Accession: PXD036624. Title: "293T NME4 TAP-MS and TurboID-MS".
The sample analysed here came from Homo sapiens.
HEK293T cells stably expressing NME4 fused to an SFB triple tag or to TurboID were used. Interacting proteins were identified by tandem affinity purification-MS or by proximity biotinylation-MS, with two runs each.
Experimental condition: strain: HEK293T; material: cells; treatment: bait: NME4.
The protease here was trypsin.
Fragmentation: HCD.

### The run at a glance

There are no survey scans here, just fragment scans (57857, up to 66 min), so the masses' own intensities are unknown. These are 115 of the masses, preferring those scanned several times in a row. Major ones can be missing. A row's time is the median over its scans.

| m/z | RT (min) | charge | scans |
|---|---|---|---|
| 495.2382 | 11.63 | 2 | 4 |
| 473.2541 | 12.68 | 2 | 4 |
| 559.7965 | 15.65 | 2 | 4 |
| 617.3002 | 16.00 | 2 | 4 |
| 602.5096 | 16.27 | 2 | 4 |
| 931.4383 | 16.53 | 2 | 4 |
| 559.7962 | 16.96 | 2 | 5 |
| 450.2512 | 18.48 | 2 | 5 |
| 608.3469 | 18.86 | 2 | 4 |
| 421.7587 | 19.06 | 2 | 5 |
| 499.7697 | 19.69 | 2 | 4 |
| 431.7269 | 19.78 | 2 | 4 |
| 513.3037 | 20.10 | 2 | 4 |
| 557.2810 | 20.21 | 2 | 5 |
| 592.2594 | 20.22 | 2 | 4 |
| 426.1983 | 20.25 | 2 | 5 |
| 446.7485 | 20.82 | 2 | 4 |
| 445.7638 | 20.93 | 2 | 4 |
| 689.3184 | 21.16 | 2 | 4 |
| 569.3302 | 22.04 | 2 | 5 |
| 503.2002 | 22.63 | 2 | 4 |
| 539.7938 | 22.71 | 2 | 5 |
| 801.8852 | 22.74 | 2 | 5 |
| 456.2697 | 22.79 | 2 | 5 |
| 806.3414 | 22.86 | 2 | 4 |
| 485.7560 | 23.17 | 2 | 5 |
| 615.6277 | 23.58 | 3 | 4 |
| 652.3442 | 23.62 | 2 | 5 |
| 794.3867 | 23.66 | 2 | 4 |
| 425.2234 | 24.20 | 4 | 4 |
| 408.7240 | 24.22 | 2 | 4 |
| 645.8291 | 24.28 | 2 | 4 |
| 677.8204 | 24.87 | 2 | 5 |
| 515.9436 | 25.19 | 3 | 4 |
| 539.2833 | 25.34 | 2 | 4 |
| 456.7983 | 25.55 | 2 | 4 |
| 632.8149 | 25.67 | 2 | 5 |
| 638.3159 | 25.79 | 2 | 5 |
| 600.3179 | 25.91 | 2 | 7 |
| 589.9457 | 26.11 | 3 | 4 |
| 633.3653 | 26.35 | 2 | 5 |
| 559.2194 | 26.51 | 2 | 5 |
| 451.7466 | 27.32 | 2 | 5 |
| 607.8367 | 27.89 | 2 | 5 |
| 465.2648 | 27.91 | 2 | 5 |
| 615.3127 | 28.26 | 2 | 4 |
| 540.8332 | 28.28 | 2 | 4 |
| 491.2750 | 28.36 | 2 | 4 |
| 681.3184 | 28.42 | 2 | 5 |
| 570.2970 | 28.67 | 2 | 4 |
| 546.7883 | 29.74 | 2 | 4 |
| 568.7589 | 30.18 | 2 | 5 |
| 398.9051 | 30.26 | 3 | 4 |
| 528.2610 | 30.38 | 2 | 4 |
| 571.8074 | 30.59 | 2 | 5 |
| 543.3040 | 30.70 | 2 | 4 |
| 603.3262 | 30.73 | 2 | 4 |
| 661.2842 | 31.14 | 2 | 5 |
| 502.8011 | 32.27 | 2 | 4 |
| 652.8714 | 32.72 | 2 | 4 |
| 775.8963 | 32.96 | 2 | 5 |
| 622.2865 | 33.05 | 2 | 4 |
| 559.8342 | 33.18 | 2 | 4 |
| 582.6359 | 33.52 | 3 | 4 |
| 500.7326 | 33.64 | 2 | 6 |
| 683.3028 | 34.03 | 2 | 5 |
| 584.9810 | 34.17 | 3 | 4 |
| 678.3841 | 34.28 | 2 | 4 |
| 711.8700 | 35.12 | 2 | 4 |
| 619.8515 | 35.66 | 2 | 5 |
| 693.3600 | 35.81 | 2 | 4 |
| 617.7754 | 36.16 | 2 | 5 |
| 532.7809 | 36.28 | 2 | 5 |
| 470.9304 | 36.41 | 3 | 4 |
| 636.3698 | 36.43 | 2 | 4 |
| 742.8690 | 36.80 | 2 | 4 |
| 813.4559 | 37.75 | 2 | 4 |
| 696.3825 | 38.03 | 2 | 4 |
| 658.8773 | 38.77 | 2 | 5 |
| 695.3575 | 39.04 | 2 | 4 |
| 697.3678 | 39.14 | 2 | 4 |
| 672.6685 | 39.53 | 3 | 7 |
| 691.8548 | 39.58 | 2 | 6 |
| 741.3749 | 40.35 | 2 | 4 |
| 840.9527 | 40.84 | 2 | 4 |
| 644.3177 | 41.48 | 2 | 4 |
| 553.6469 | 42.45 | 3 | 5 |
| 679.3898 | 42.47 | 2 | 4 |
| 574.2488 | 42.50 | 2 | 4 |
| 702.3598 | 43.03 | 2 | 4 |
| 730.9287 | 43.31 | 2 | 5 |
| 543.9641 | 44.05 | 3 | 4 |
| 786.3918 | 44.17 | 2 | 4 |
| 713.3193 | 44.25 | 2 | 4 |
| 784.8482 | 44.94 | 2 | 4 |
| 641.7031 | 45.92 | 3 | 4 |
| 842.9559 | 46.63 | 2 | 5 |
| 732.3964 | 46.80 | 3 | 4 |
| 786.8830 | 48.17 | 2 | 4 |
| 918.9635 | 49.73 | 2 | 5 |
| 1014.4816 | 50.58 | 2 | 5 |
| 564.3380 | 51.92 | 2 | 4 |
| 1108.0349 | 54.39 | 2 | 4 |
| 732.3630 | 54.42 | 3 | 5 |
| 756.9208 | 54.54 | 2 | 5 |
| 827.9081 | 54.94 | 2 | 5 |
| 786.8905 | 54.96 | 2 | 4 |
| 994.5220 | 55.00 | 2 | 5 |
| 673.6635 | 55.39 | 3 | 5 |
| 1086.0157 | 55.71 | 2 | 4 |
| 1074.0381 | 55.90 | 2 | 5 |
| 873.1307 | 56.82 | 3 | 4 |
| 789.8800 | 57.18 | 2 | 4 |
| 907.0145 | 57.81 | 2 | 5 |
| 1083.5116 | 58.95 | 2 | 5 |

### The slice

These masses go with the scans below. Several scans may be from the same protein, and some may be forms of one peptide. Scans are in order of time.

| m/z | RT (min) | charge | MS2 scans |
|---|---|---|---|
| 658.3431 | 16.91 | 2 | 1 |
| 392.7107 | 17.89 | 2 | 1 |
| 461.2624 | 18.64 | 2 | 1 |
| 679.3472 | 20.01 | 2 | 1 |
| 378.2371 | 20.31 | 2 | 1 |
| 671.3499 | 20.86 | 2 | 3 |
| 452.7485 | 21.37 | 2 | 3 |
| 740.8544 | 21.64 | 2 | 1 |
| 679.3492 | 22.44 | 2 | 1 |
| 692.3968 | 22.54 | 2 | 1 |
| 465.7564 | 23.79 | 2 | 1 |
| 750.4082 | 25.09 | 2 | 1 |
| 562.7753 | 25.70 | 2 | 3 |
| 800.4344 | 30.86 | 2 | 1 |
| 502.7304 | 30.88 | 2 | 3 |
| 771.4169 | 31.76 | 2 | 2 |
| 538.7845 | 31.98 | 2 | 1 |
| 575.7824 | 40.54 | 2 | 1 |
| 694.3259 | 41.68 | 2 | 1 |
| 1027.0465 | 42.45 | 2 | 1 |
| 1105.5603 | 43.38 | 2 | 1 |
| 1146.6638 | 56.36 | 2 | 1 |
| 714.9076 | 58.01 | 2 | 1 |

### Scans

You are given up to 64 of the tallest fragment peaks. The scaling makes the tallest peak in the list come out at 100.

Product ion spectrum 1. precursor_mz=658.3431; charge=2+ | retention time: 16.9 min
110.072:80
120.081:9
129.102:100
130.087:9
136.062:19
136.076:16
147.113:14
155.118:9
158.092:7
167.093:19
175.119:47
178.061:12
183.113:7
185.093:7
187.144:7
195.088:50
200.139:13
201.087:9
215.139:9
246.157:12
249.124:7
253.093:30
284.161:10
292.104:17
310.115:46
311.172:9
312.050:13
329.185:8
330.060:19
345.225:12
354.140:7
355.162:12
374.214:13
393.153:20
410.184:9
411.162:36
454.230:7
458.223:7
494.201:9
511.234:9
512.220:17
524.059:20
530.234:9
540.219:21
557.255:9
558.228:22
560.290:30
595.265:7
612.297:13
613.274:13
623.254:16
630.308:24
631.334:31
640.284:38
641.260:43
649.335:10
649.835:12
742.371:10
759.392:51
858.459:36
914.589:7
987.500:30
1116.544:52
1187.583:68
Rank 1: KAEEVQAWAQR (99%)
Protein: Small ribosomal subunit protein mS26 (MRPS26, Q9BYN8)
Peak assignments: 158.09 [y(1)-NH3] | 175.12 [y(1)] | 183.11 [b(2)-NH3] | 200.14 [b(2)] | 311.17 [b(3)-H2O] | 329.19 [b(3)] | 374.21 [y(3)] | 458.22 [b(4)] | 560.29 [y(4)] | 631.33 [y(5)] | 649.34 [precursor-H2O++] | 649.84 [precursor-NH3++] | 742.37 [y(6)-NH3] | 759.39 [y(6)] | 858.46 [y(7)] | 987.50 [y(8)] | 1116.54 [y(9)] | 1187.58 [y(10)]

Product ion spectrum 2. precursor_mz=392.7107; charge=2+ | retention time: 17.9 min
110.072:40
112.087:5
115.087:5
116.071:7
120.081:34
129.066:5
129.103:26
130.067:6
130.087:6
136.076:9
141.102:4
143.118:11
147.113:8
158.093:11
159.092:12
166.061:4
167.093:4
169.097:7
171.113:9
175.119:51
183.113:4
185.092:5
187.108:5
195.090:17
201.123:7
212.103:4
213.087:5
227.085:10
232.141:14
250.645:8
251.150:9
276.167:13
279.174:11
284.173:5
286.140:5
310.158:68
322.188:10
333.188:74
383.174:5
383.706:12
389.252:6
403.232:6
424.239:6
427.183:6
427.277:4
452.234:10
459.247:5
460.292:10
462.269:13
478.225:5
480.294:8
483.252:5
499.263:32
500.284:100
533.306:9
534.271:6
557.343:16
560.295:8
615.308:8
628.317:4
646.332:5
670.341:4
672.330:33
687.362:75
Rank 1: none found

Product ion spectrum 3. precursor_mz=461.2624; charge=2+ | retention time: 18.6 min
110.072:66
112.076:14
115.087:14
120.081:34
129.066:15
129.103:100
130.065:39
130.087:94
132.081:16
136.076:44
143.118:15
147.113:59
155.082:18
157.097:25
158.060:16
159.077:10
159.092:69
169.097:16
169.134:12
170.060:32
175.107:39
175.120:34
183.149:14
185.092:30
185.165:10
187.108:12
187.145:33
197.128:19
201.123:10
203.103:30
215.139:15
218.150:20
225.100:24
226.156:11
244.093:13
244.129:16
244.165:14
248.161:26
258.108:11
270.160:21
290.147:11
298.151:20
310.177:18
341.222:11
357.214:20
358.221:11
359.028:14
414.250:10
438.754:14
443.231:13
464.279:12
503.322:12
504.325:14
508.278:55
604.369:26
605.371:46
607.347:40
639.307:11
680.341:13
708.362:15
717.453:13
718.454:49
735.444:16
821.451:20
Rank 1: WKVPTYK (99%)
Protein: DNA-dependent protein kinase catalytic subunit (PRKDC, P78527)
Peak assignments: 129.10 [y(1)-H2O] | 130.09 [y(1)-NH3] | 136.08 [immonium Y] | 147.11 [y(1)] | 159.09 [immonium W] | 310.18 [y(2)] | 414.25 [b(3)] | 508.28 [y(4)] | 607.35 [y(5)] | 735.44 [y(6)]

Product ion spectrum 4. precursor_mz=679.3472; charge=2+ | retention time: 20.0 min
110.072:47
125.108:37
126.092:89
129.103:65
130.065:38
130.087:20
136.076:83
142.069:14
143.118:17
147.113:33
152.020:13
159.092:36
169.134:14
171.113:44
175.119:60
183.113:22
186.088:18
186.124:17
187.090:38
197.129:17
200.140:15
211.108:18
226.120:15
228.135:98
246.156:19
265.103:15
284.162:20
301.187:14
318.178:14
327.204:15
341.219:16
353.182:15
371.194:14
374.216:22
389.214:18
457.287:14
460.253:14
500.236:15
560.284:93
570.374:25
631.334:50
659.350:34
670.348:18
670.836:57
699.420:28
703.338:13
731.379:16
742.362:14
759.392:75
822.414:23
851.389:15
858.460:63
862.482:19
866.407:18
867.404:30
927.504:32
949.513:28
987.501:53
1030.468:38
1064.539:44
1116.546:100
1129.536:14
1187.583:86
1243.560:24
Compared with scan 1, this peptide measures about 42.01 Da heavier. The peaks in common include that scan's y(1), y(3), y(5), y(6), y(7), y(8), y(9) and y(10). Shifted by that mass: scan 1's b(3) to 371.19, b(4) to 500.24.
Rank 1: [Acetyl]-KAEEVQAWAQR (90%)
Protein: Small ribosomal subunit protein mS26 (MRPS26, Q9BYN8)
Peak assignments: 143.12 [a(1)] | 159.09 [immonium W] | 171.11 [b(1)] | 175.12 [y(1)] | 353.18 [b(3)-H2O] | 371.19 [b(3)] | 374.22 [y(3)] | 500.24 [b(4)] | 631.33 [y(5)] | 670.35 [precursor-H2O++] | 670.84 [precursor-NH3++] | 742.36 [y(6)-NH3] | 759.39 [y(6)] | 858.46 [y(7)] | 987.50 [y(8)] | 1116.55 [y(9)] | 1187.58 [y(10)]

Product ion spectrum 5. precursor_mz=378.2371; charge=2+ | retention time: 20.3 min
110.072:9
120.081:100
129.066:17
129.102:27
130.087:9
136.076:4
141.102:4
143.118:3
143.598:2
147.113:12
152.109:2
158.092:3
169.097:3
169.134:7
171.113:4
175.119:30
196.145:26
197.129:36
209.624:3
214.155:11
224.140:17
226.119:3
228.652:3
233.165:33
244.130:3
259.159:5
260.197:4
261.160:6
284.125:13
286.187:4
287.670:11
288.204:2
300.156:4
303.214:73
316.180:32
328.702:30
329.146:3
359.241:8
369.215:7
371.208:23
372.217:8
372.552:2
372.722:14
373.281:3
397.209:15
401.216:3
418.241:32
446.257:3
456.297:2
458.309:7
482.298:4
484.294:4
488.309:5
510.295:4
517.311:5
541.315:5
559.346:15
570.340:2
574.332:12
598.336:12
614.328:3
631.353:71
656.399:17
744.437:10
Rank 1: VPADLLK (95%)
Protein: DNA-dependent protein kinase catalytic subunit (PRKDC, P78527) (or a close relative)
Peak assignments: 129.10 [y(1)-H2O] | 130.09 [y(1)-NH3] | 147.11 [y(1)] | 169.13 [a(2)] | 197.13 [b(2)] | 260.20 [y(2)] | 328.70 [y(6)++] | 373.28 [y(3)] | 488.31 [y(4)] | 559.35 [y(5)] | 656.40 [y(6)]
Another precursor seems to contribute: QIFLGGVDKR, 3+, precursor 378.22. Ions: 175.12 [y(1)] | 303.21 [y(2)] | 418.24 [y(3)] | 517.31 [y(4)] | 574.33 [y(5)] | 631.35 [y(6)] | 744.44 [y(7)]

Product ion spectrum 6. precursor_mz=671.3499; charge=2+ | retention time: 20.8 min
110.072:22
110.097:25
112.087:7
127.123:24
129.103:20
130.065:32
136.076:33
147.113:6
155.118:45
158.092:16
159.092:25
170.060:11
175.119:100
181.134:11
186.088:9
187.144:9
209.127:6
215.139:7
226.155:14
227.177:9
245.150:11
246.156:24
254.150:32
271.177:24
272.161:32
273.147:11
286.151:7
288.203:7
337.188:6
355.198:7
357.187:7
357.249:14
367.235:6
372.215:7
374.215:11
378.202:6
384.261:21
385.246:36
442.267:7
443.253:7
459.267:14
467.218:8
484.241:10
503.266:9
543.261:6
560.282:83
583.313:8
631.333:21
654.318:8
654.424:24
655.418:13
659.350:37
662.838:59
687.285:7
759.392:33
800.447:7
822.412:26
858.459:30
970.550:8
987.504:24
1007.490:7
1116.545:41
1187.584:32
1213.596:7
Relative to scan 1, the neutral mass is about 26.01 Da heavier. Recurring here: scan 1's y(1), y(3), y(5), y(6), y(7), y(8), y(9) and y(10). Shifted by that mass: that scan's b(2) to 226.16, b(3) to 355.20, b(4) to 484.24.
Rank 1: [Delta:H(2)C(2)]-KAEEVQAWAQR (90%)
Protein: Small ribosomal subunit protein mS26 (MRPS26, Q9BYN8)
Peak assignments: 112.09 [immonium R-NH3] | 127.12 [a(1)] | 155.12 [b(1)] | 158.09 [y(1)-NH3] | 159.09 [immonium W] | 175.12 [y(1)] | 209.13 [b(2)-NH3] | 226.16 [b(2)] | 286.15 [y(2)-NH3] | 337.19 [b(3)-H2O] | 355.20 [b(3)] | 357.19 [y(3)-NH3] | 374.22 [y(3)] | 467.22 [b(4)-NH3] | 484.24 [b(4)] | 583.31 [b(5)] | 631.33 [y(5)] | 662.84 [precursor-NH3++] | 759.39 [y(6)] | 858.46 [y(7)] | 987.50 [y(8)] | 1116.55 [y(9)] | 1187.58 [y(10)]

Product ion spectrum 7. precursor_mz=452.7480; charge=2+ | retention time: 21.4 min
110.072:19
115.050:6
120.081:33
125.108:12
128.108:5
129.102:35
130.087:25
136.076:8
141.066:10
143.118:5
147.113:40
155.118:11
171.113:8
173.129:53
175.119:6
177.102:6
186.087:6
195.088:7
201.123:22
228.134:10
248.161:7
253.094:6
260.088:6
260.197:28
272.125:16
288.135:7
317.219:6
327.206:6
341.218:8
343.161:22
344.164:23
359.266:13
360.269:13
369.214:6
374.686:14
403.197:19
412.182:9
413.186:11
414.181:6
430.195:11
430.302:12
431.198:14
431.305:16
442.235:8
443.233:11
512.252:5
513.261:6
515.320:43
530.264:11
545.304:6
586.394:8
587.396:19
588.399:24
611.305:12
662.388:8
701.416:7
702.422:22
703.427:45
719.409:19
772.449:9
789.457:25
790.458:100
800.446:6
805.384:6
Rank 1: GGAGFPTGLK (99%)
Protein: NADH dehydrogenase [ubiquinone] flavoprotein 1, mitochondrial (NDUFV1, P49821)
Peak assignments: 115.05 [b(2)] | 120.08 [immonium F] | 129.10 [y(1)-H2O] | 130.09 [y(1)-NH3] | 147.11 [y(1)] | 186.09 [b(3)] | 260.20 [y(2)] | 317.22 [y(3)] | 369.21 [PTGL internal] | 403.20 [GFPT internal] | 515.32 [y(5)] | 662.39 [y(6)] | 719.41 [y(7)]
Another precursor seems to contribute: LSDGVAVLK, 2+, precursor 451.27. Ions: 201.12 [b(2)] | 359.27 [y(3)] | 430.30 [y(4)] | 586.39 [y(6)] | 701.42 [y(7)]

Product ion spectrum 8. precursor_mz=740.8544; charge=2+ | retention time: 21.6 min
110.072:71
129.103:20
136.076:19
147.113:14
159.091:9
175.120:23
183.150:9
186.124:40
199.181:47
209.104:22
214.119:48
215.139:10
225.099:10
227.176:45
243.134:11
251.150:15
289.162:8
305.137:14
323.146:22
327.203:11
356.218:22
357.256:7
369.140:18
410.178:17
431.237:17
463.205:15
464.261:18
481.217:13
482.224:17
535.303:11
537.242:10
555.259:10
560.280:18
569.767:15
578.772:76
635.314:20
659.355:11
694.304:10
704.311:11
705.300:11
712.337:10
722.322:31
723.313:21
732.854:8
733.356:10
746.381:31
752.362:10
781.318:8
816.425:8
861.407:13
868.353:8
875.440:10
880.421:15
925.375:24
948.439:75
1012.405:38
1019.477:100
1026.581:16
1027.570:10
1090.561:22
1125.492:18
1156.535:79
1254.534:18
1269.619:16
Rank 1: ILELSGSSSEDSEK (99%)
Protein: DNA-dependent protein kinase catalytic subunit (PRKDC, P78527)
Peak assignments: 129.10 [y(1)-H2O] | 147.11 [y(1)] | 199.18 [a(2)] | 227.18 [b(2)] | 356.22 [b(3)] | 781.32 [y(7)] | 868.35 [y(8)] | 925.38 [y(9)] | 1012.41 [y(10)] | 1125.49 [y(11)] | 1254.53 [y(12)]

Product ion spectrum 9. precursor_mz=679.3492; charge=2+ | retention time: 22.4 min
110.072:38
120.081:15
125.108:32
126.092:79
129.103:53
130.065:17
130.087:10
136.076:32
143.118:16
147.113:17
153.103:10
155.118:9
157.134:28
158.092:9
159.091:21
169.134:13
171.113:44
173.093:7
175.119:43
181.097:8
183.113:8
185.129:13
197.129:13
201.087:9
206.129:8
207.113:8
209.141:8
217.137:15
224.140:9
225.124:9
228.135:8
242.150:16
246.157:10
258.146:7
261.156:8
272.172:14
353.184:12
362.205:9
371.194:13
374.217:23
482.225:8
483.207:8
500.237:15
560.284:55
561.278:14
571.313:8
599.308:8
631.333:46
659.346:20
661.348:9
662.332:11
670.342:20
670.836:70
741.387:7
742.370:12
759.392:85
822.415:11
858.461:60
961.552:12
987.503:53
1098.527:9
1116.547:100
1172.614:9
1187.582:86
Same precursor as scan 4, but 2 min later. Recurring here: scan 4's y(1), y(3), y(5), y(6), y(7), y(8), y(9) and y(10).
Rank 1: [Acetyl]-KAEEVQAWAQR (90%)
Protein: Small ribosomal subunit protein mS26 (MRPS26, Q9BYN8)
Peak assignments: 143.12 [a(1)] | 158.09 [y(1)-NH3] | 159.09 [immonium W] | 171.11 [b(1)] | 173.09 [AE-CO internal] | 175.12 [y(1)] | 201.09 [AE internal] | 224.14 [b(2)-H2O] | 225.12 [b(2)-NH3] | 228.14 [VQ internal] | 242.15 [b(2)] | 353.18 [b(3)-H2O] | 371.19 [b(3)] | 374.22 [y(3)] | 482.23 [b(4)-H2O] | 483.21 [b(4)-NH3] | 500.24 [b(4)] | 571.31 [a(5)] | 599.31 [b(5)] | 631.33 [y(5)] | 670.34 [precursor-H2O++] | 670.84 [precursor-NH3++] | 742.37 [y(6)-NH3] | 759.39 [y(6)] | 858.46 [y(7)] | 987.50 [y(8)] | 1098.53 [y(9)-H2O] | 1116.55 [y(9)] | 1187.58 [y(10)]

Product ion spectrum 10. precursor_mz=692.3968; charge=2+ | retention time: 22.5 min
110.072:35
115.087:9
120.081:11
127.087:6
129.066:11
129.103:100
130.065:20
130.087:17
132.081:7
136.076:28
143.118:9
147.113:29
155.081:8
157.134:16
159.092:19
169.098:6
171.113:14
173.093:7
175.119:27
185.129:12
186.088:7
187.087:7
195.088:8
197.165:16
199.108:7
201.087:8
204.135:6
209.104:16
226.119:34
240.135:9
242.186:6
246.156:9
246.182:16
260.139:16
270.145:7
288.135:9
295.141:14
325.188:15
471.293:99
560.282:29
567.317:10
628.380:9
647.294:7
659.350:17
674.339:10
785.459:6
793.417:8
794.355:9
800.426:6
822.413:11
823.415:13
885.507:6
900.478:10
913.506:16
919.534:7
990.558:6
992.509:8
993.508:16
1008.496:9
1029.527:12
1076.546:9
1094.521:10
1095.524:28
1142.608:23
Rank 1: KILEDNSIPQVK (99%)
Protein: Pyruvate dehydrogenase E1 component subunit beta, mitochondrial (PDHB, P11177)
Peak assignments: 129.10 [y(1)-H2O] | 130.09 [y(1)-NH3] | 147.11 [y(1)] | 242.19 [b(2)] | 246.18 [y(2)] | 325.19 [PQV internal] | 471.29 [y(4)] | 785.46 [y(7)] | 800.43 [b(7)] | 885.51 [a(8)] | 900.48 [y(8)] | 913.51 [b(8)] | 993.51 [b(9)-NH3] | 1029.53 [y(9)] | 1142.61 [y(10)]

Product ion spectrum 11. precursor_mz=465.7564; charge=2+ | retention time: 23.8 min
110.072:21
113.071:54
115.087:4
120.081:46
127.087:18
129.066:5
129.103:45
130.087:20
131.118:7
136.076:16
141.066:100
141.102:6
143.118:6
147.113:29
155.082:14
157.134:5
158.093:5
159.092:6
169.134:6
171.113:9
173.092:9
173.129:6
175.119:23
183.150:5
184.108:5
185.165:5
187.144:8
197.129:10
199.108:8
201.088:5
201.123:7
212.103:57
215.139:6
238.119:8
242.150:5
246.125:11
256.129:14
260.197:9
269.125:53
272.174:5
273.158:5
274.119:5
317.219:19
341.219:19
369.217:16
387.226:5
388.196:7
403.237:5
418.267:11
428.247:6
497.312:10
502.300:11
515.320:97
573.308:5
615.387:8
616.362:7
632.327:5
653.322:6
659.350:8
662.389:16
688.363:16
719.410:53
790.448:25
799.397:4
Against scan 7, this peptide measures about 26.02 Da heavier. Shared peaks include that scan's y(1), y(2), y(3), y(5), y(6) and y(7). Shifted by that mass: that scan's b(2) to 141.07, b(3) to 212.10.
Rank 1: [Delta:H(2)C(2)]-GGAGFPTGLK (90%)
Protein: NADH dehydrogenase [ubiquinone] flavoprotein 1, mitochondrial (NDUFV1, P49821)
Peak assignments: 113.07 [a(2)] | 120.08 [immonium F] | 129.07 [GA internal] | 129.10 [y(1)-H2O] | 130.09 [y(1)-NH3] | 141.07 [b(2)] | 143.12 [GL-CO internal] | 147.11 [y(1)] | 171.11 [GL internal] | 184.11 [a(3)] | 199.11 [PT internal] | 212.10 [b(3)] | 238.12 [PTG-H2O internal] | 256.13 [PTG internal] | 260.20 [y(2)] | 269.13 [b(4)] | 317.22 [y(3)] | 369.22 [PTGL internal] | 418.27 [y(4)] | 497.31 [y(5)-H2O] | 515.32 [y(5)] | 662.39 [y(6)] | 719.41 [y(7)] | 790.45 [y(8)]

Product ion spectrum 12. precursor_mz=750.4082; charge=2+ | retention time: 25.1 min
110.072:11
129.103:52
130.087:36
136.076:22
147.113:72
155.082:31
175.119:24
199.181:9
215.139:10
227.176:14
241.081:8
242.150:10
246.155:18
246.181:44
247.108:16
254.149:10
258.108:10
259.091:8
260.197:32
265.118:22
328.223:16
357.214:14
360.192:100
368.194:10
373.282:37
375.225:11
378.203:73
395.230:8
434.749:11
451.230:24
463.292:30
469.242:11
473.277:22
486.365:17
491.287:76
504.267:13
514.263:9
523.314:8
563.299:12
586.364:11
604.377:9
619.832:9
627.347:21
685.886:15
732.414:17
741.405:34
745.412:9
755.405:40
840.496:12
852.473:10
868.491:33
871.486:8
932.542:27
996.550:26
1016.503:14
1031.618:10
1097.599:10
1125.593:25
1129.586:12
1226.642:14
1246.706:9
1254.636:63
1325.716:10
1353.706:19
Rank 1: EREVLQLQEEVK (90%); else EERVLQLQEEVK (5%)
Two adjacent residues could be the other way round.
Protein: Small ribosomal subunit protein mS26 (MRPS26, Q9BYN8)
Peak assignments, assuming the first: 129.10 [y(1)-H2O] | 130.09 [y(1)-NH3] | 147.11 [y(1)] | 241.08 [EE-H2O internal] | 242.15 [LQ internal] | 246.18 [y(2)] | 258.11 [QE internal] | 259.09 [EE internal] | 357.21 [y(3)-H2O] | 375.23 [y(3)] | 378.20 [b(6)++] | 434.75 [b(7)++] | 504.27 [y(4)] | 514.26 [b(4)] | 563.30 [b(9)++] | 627.35 [b(5)] | 685.89 [y(11)++] | 741.41 [precursor-H2O++] | 745.41 [y(6)] | 755.41 [b(6)] | 840.50 [a(7)] | 868.49 [b(7)] | 996.55 [b(8)] | 1097.60 [a(9)] | 1125.59 [b(9)] | 1226.64 [a(10)] | 1254.64 [b(10)] | 1325.72 [a(11)] | 1353.71 [b(11)]

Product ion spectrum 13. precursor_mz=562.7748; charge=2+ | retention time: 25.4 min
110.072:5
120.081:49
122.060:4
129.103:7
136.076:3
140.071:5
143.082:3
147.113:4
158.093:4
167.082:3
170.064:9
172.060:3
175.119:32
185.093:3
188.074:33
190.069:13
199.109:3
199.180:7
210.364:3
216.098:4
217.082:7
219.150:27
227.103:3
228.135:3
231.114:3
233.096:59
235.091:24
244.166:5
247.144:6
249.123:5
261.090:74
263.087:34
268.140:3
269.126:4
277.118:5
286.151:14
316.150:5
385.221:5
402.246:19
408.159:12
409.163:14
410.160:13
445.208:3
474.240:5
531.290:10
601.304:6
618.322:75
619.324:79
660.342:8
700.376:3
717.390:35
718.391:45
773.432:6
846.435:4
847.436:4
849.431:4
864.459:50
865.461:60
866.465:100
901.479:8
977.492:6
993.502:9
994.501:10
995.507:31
Rank 1: MEFVSEVQR (99%)
Protein: Small ribosomal subunit protein mS26 (MRPS26, Q9BYN8)
Peak assignments: 120.08 [immonium F] | 158.09 [y(1)-NH3] | 175.12 [y(1)] | 217.08 [SE internal] | 219.15 [FV-CO internal] | 228.14 [VQ internal] | 233.10 [a(2)] | 247.14 [FV internal] | 249.12 [EF-CO internal] | 261.09 [b(2)] | 277.12 [EF internal] | 286.15 [y(2)-NH3] | 316.15 [VSE internal] | 385.22 [y(3)-NH3] | 402.25 [y(3)] | 408.16 [b(3)] | 531.29 [y(4)] | 618.32 [y(5)] | 717.39 [y(6)] | 847.44 [y(7)-NH3] | 864.46 [y(7)] | 993.50 [y(8)] | 994.50 [y(8) 13C]

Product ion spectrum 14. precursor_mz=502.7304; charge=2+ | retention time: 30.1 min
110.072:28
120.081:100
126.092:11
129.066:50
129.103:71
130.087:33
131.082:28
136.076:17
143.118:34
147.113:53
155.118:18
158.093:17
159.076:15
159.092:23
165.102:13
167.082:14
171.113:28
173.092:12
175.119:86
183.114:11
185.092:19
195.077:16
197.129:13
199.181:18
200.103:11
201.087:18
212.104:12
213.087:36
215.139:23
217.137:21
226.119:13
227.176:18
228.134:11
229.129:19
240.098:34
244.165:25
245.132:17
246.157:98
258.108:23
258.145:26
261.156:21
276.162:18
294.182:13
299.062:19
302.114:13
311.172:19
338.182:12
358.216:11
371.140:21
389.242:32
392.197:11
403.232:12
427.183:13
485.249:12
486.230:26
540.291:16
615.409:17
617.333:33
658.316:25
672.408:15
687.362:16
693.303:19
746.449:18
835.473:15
Rank 1: [Delta:H(2)C(2)]-EGVDWMNK (85%); else anything else (15%)
Protein: NADH dehydrogenase [ubiquinone] flavoprotein 1, mitochondrial (NDUFV1, P49821)
Peak assignments: 129.10 [y(1)-H2O] | 130.09 [y(1)-NH3] | 147.11 [y(1)] | 159.09 [immonium W] | 185.09 [a(2)] | 195.08 [b(2)-H2O] | 213.09 [b(2)] | 261.16 [y(2)] | 392.20 [y(3)] | 427.18 [b(4)] | 693.30 [y(5)]

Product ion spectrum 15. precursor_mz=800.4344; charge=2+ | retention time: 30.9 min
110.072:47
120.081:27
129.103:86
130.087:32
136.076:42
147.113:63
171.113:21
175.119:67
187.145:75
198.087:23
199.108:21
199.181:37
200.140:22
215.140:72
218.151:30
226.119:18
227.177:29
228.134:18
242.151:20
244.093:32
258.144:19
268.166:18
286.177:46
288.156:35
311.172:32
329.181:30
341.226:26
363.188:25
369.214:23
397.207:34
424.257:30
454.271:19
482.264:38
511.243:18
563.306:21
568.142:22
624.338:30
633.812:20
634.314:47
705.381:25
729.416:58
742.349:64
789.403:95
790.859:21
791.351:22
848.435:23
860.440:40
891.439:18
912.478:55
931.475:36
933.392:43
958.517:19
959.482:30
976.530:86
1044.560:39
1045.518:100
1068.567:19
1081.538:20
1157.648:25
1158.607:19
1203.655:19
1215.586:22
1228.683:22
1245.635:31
Rank 1: LLQSIGQAPESISEK (90%)
Peak assignments: 129.10 [y(1)-H2O] | 130.09 [y(1)-NH3] | 147.11 [y(1)] | 199.18 [a(2)] | 227.18 [b(2)] | 258.14 [y(2)-H2O] | 288.16 [SIS internal] | 311.17 [LQS-H2O internal] | 329.18 [LQS internal] | 363.19 [y(3)] | 424.26 [b(4)-H2O] | 563.31 [y(5)] | 789.40 [y(7)] | 860.44 [y(8)] | 1045.52 [y(10)] | 1158.61 [y(11)] | 1245.64 [y(12)]

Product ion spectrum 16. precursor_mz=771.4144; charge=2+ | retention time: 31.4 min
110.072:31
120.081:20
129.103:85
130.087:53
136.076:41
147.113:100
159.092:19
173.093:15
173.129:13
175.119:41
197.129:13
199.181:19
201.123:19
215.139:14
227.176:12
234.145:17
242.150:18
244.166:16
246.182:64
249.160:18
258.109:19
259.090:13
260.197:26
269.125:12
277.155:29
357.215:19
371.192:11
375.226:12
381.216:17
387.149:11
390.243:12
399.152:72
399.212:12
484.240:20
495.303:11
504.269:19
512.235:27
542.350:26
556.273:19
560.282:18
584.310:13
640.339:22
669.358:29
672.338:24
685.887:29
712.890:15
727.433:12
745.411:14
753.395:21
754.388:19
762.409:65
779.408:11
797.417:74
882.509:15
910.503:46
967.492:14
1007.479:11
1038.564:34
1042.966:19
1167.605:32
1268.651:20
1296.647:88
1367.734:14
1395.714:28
Rank 1: none found

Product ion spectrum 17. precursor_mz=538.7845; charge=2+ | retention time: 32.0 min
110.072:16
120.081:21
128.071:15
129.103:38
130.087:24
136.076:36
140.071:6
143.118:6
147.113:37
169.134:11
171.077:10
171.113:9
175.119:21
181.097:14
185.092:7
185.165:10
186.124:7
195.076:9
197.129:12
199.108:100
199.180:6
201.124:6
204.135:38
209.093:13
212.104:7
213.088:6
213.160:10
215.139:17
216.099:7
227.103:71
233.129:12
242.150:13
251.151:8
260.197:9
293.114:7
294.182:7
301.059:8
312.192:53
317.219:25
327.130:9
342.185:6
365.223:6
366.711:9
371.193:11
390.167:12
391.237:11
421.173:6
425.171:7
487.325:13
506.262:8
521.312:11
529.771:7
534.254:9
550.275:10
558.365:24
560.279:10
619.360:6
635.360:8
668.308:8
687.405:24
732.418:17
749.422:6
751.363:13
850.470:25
Rank 1: [Delta:H(2)C(2)]-EAYEAGLIGK (85%); else anything else (15%)
Protein: NADH dehydrogenase [ubiquinone] flavoprotein 1, mitochondrial (NDUFV1, P49821)
Peak assignments: 128.07 [a(1)] | 129.10 [y(1)-H2O] | 130.09 [y(1)-NH3] | 136.08 [immonium Y] | 143.12 [GL-CO internal] | 147.11 [y(1)] | 171.11 [GL internal] | 186.12 [y(2)-H2O] | 199.11 [a(2)] | 204.14 [y(2)] | 209.09 [b(2)-H2O] | 227.10 [b(2)] | 242.15 [AGL internal] | 293.11 [YE internal] | 317.22 [y(3)] | 371.19 [EAGL internal] | 390.17 [b(3)] | 421.17 [YEAG internal] | 487.33 [y(5)] | 558.37 [y(6)] | 687.41 [y(7)] | 850.47 [y(8)]

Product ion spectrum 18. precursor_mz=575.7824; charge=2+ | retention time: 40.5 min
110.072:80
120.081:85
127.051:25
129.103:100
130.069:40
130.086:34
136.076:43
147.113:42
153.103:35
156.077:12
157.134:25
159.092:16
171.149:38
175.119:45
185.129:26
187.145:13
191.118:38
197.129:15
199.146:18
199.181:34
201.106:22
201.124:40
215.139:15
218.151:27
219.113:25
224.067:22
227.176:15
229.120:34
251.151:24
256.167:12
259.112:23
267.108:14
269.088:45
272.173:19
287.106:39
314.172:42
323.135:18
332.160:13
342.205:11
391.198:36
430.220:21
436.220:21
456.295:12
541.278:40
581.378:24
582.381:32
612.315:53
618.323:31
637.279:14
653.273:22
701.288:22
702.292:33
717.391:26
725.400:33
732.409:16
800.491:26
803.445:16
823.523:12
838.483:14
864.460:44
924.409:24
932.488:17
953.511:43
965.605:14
Compared with scan 13, this peptide measures about 26.02 Da heavier. Shared peaks include that scan's y(1), y(5), y(6) and y(7). Moved by the same mass: that scan's b(2) to 287.11.
Rank 1: [Delta:H(2)C(2)]-MEFVSEVQR (50%); else anything else (50%)
Protein: Small ribosomal subunit protein mS26 (MRPS26, Q9BYN8), if the peptide is right
Peak assignments: 120.08 [immonium F] | 130.07 [a(1)] | 175.12 [y(1)] | 259.11 [a(2)] | 287.11 [b(2)] | 618.32 [y(5)] | 717.39 [y(6)] | 864.46 [y(7)]

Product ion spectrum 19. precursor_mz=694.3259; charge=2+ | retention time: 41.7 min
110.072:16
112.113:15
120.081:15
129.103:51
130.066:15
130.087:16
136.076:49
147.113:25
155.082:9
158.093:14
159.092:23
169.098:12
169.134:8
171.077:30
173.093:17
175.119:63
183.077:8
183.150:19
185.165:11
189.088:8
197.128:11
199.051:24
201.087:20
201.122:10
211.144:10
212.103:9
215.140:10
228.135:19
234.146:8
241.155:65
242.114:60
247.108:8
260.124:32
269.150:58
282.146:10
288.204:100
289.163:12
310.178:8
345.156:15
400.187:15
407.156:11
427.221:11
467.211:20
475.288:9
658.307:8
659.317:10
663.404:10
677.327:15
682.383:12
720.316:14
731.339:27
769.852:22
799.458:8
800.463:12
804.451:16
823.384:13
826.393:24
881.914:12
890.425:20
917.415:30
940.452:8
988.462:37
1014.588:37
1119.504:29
Rank 1: [Delta:H(2)C(2)]-ELMAWNQAENR (85%); else anything else (15%)
Protein: Small ribosomal subunit protein mS26 (MRPS26, Q9BYN8)
Peak assignments: 158.09 [y(1)-NH3] | 159.09 [immonium W] | 175.12 [y(1)] | 241.16 [a(2)] | 269.15 [b(2)] | 289.16 [y(2)] | 400.19 [b(3)] | 731.34 [y(6)] | 988.46 [y(8)] | 1119.50 [y(9)]

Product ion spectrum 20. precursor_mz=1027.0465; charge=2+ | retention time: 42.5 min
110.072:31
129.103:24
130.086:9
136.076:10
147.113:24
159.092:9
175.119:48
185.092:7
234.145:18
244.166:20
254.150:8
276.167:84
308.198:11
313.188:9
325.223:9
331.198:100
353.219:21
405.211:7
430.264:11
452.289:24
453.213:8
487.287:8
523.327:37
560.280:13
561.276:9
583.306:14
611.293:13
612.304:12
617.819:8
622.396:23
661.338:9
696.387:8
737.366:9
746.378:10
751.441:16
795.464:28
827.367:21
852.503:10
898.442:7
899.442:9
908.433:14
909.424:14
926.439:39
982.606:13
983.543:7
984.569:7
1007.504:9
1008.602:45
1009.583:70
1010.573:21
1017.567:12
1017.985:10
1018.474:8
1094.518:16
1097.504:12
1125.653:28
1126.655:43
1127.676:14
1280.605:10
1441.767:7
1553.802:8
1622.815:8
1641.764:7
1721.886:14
Rank 1: LSSWHTDVPPISSTLVPSK at M+2 (90%)
Protein: Centrosomal protein of 97 kDa (CEP97, Q8IW35)
Peak assignments: 110.07 [immonium H] | 129.10 [y(1)-H2O] | 130.09 [y(1)-NH3] | 147.11 [y(1)] | 159.09 [immonium W] | 234.15 [y(2)] | 308.20 [PPI internal] | 313.19 [y(3)-H2O] | 331.20 [y(3)] | 430.26 [y(4)] | 453.21 [HTDV internal] | 583.31 [PPISST internal] | 611.29 [b(5)] | 827.37 [b(7)] | 898.44 [a(8)] | 899.44 [a(8) 13C] | 908.43 [b(8)-H2O] | 926.44 [b(8)] | 1125.65 [y(11)] | 1126.66 [y(11) 13C]

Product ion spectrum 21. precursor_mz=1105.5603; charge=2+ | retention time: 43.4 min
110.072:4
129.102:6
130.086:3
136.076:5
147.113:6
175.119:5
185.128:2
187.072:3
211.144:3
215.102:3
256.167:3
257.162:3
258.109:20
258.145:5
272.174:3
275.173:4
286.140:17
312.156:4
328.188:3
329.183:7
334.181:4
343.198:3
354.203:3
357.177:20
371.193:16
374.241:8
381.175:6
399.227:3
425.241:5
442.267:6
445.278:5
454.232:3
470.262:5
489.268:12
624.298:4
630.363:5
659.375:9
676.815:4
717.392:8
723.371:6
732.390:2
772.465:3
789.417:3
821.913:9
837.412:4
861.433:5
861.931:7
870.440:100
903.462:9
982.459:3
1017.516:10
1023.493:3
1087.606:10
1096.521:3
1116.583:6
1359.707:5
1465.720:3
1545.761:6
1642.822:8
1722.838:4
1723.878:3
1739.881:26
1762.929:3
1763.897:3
Rank 1: VDAALPPGEGSVVNWSGQGLQK at M+1 (90%)
Protein: Centrosomal protein of 97 kDa (CEP97, Q8IW35)
Peak assignments: 129.10 [y(1)-H2O] | 130.09 [y(1)-NH3] | 147.11 [y(1)] | 185.13 [AL internal] | 187.07 [DA internal] | 211.14 [LP internal] | 215.10 [b(2)] | 256.17 [AAL internal] | 257.16 [y(2)-H2O] | 258.11 [DAA internal] | 258.15 [a(3)] | 275.17 [y(2)] | 286.14 [b(3)] | 329.18 [a(4)] | 343.20 [GSVV internal] | 357.18 [b(4)] | 371.19 [DAAL internal] | 381.18 [PPGE internal] | 442.27 [a(5)] | 445.28 [y(4)] | 470.26 [b(5)] | 630.36 [y(6)] | 717.39 [y(7)] | 821.91 [y(16)++] | 861.43 [y(17)-H2O++] | 861.93 [y(17)-NH3++] | 870.44 [y(17)++] | 903.46 [y(8)] | 1017.52 [y(9)] | 1116.58 [y(10)] | 1359.71 [y(13)] | 1545.76 [y(15)] | 1642.82 [y(16)] | 1722.84 [y(17)-NH3] | 1739.88 [y(17)]

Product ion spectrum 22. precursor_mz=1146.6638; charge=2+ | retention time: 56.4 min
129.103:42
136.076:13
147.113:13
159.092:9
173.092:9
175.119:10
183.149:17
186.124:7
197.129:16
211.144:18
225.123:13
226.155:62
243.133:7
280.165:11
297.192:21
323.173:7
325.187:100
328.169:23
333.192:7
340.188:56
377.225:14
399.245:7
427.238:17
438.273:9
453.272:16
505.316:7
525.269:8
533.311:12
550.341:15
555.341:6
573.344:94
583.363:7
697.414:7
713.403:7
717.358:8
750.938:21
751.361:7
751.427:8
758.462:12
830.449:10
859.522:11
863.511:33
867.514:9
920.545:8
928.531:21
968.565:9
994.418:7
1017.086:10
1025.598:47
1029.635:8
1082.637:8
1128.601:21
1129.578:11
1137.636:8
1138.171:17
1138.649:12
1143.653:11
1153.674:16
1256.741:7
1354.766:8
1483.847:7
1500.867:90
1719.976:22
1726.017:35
Rank 1: [Acetyl]-SLPLNPKPFLNGLTGKPVMVK (99%)
Protein: Small nuclear ribonucleoprotein F (SNRPF, P62306)
Peak assignments: 129.10 [y(1)-H2O] | 147.11 [y(1)] | 183.15 [LP-CO internal] | 186.12 [GK internal] | 197.13 [PV internal] | 211.14 [LP internal] | 225.12 [b(2)-H2O] | 226.16 [PK internal] | 243.13 [b(2)] | 325.19 [PLN internal] | 328.17 [PVM internal] | 340.19 [b(3)] | 377.23 [y(3)] | 427.24 [PVMV internal] | 438.27 [LPLN internal] | 453.27 [b(4)] | 550.34 [PLNPK internal] | 573.34 [y(5)] | 583.36 [PKPFL internal] | 750.94 [y(14)++] | 758.46 [y(7)] | 863.51 [y(16)++] | 920.55 [y(17)++] | 968.57 [y(18)-NH3++] | 1017.09 [y(19)-NH3++] | 1025.60 [y(19)++] | 1143.65 [y(11)] | 1256.74 [y(12)] | 1483.85 [y(14)-NH3] | 1500.87 [y(14)] | 1719.98 [b(16)] | 1726.02 [y(16)]

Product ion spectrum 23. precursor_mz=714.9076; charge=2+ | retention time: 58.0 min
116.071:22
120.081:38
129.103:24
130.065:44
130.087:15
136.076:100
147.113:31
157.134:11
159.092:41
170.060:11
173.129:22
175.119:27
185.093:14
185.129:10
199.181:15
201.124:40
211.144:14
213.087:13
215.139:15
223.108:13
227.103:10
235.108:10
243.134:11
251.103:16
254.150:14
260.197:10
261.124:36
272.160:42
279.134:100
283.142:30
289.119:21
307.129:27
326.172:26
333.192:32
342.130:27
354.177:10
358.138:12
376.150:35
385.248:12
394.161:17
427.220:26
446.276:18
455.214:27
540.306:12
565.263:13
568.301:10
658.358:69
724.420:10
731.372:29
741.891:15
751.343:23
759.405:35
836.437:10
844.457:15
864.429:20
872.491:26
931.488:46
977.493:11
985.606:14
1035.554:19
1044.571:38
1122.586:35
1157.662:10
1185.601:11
Rank 1: SLAILSLAENEIR (99%)
Protein: Centrosomal protein of 97 kDa (CEP97, Q8IW35)
Peak assignments: 173.13 [a(2)] | 175.12 [y(1)] | 201.12 [b(2)] | 254.15 [b(3)-H2O] | 272.16 [b(3)] | 385.25 [b(4)] | 731.37 [y(6)] | 844.46 [y(7)] | 931.49 [y(8)] | 1044.57 [y(9)] | 1157.66 [y(10)]

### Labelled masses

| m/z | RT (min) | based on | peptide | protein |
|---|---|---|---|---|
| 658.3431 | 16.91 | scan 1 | KAEEVQAWAQR | MRPS26 |
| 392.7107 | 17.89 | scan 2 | unknown | - |
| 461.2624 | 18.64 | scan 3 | WKVPTYK | PRKDC |
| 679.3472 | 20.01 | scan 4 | [Acetyl]-KAEEVQAWAQR | MRPS26 |
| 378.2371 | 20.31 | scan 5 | VPADLLK | PRKDC (or a close relative) |
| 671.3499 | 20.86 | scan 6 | [Delta:H(2)C(2)]-KAEEVQAWAQR | MRPS26 |
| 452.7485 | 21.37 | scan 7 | GGAGFPTGLK | NDUFV1 |
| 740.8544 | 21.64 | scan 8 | ILELSGSSSEDSEK | PRKDC |
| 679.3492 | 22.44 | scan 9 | [Acetyl]-KAEEVQAWAQR | MRPS26 |
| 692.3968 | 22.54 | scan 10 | KILEDNSIPQVK | PDHB |
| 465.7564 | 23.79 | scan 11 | [Delta:H(2)C(2)]-GGAGFPTGLK | NDUFV1 |
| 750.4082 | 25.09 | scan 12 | EREVLQLQEEVK | MRPS26 |
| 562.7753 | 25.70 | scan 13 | MEFVSEVQR | MRPS26 |
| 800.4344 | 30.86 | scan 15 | LLQSIGQAPESISEK | - |
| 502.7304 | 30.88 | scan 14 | [Delta:H(2)C(2)]-EGVDWMNK | NDUFV1 |
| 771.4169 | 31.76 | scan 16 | unknown | - |
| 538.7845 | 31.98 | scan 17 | [Delta:H(2)C(2)]-EAYEAGLIGK | NDUFV1 |
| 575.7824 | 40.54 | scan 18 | [Delta:H(2)C(2)]-MEFVSEVQR (uncertain) | MRPS26, if the peptide is right |
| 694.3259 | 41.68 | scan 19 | [Delta:H(2)C(2)]-ELMAWNQAENR | MRPS26 |
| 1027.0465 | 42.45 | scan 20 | LSSWHTDVPPISSTLVPSK at M+2 | CEP97 |
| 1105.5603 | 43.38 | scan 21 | VDAALPPGEGSVVNWSGQGLQK at M+1 | CEP97 |
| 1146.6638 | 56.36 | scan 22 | [Acetyl]-SLPLNPKPFLNGLTGKPVMVK | SNRPF |
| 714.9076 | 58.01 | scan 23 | SLAILSLAENEIR | CEP97 |

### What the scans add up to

- Scans 1, 4, 6, 9, 12, 13 and 19: 4 peptides of Small ribosomal subunit protein mS26 (MRPS26, Q9BYN8). These scans cover residues 72-80, 104-114, 142-152 and 154-165 of its 205 residues. Scan 18 may belong here too.
- Scans 3, 5 and 8: 3 peptides of DNA-dependent protein kinase catalytic subunit (PRKDC, P78527). These scans cover residues 519-525, 3359-3372 and 3878-3884 of its 4128 residues. 1 of the peptides could also come from a close relative.
- Scans 7, 11, 14 and 17: 3 peptides of NADH dehydrogenase [ubiquinone] flavoprotein 1, mitochondrial (NDUFV1, P49821). These scans cover residues 89-98, 175-184 and 387-394 of its 464 residues.
- Scans 20, 21 and 23: 3 peptides of Centrosomal protein of 97 kDa (CEP97, Q8IW35). These scans cover residues 6-27, 171-183 and 646-664 of its 865 residues.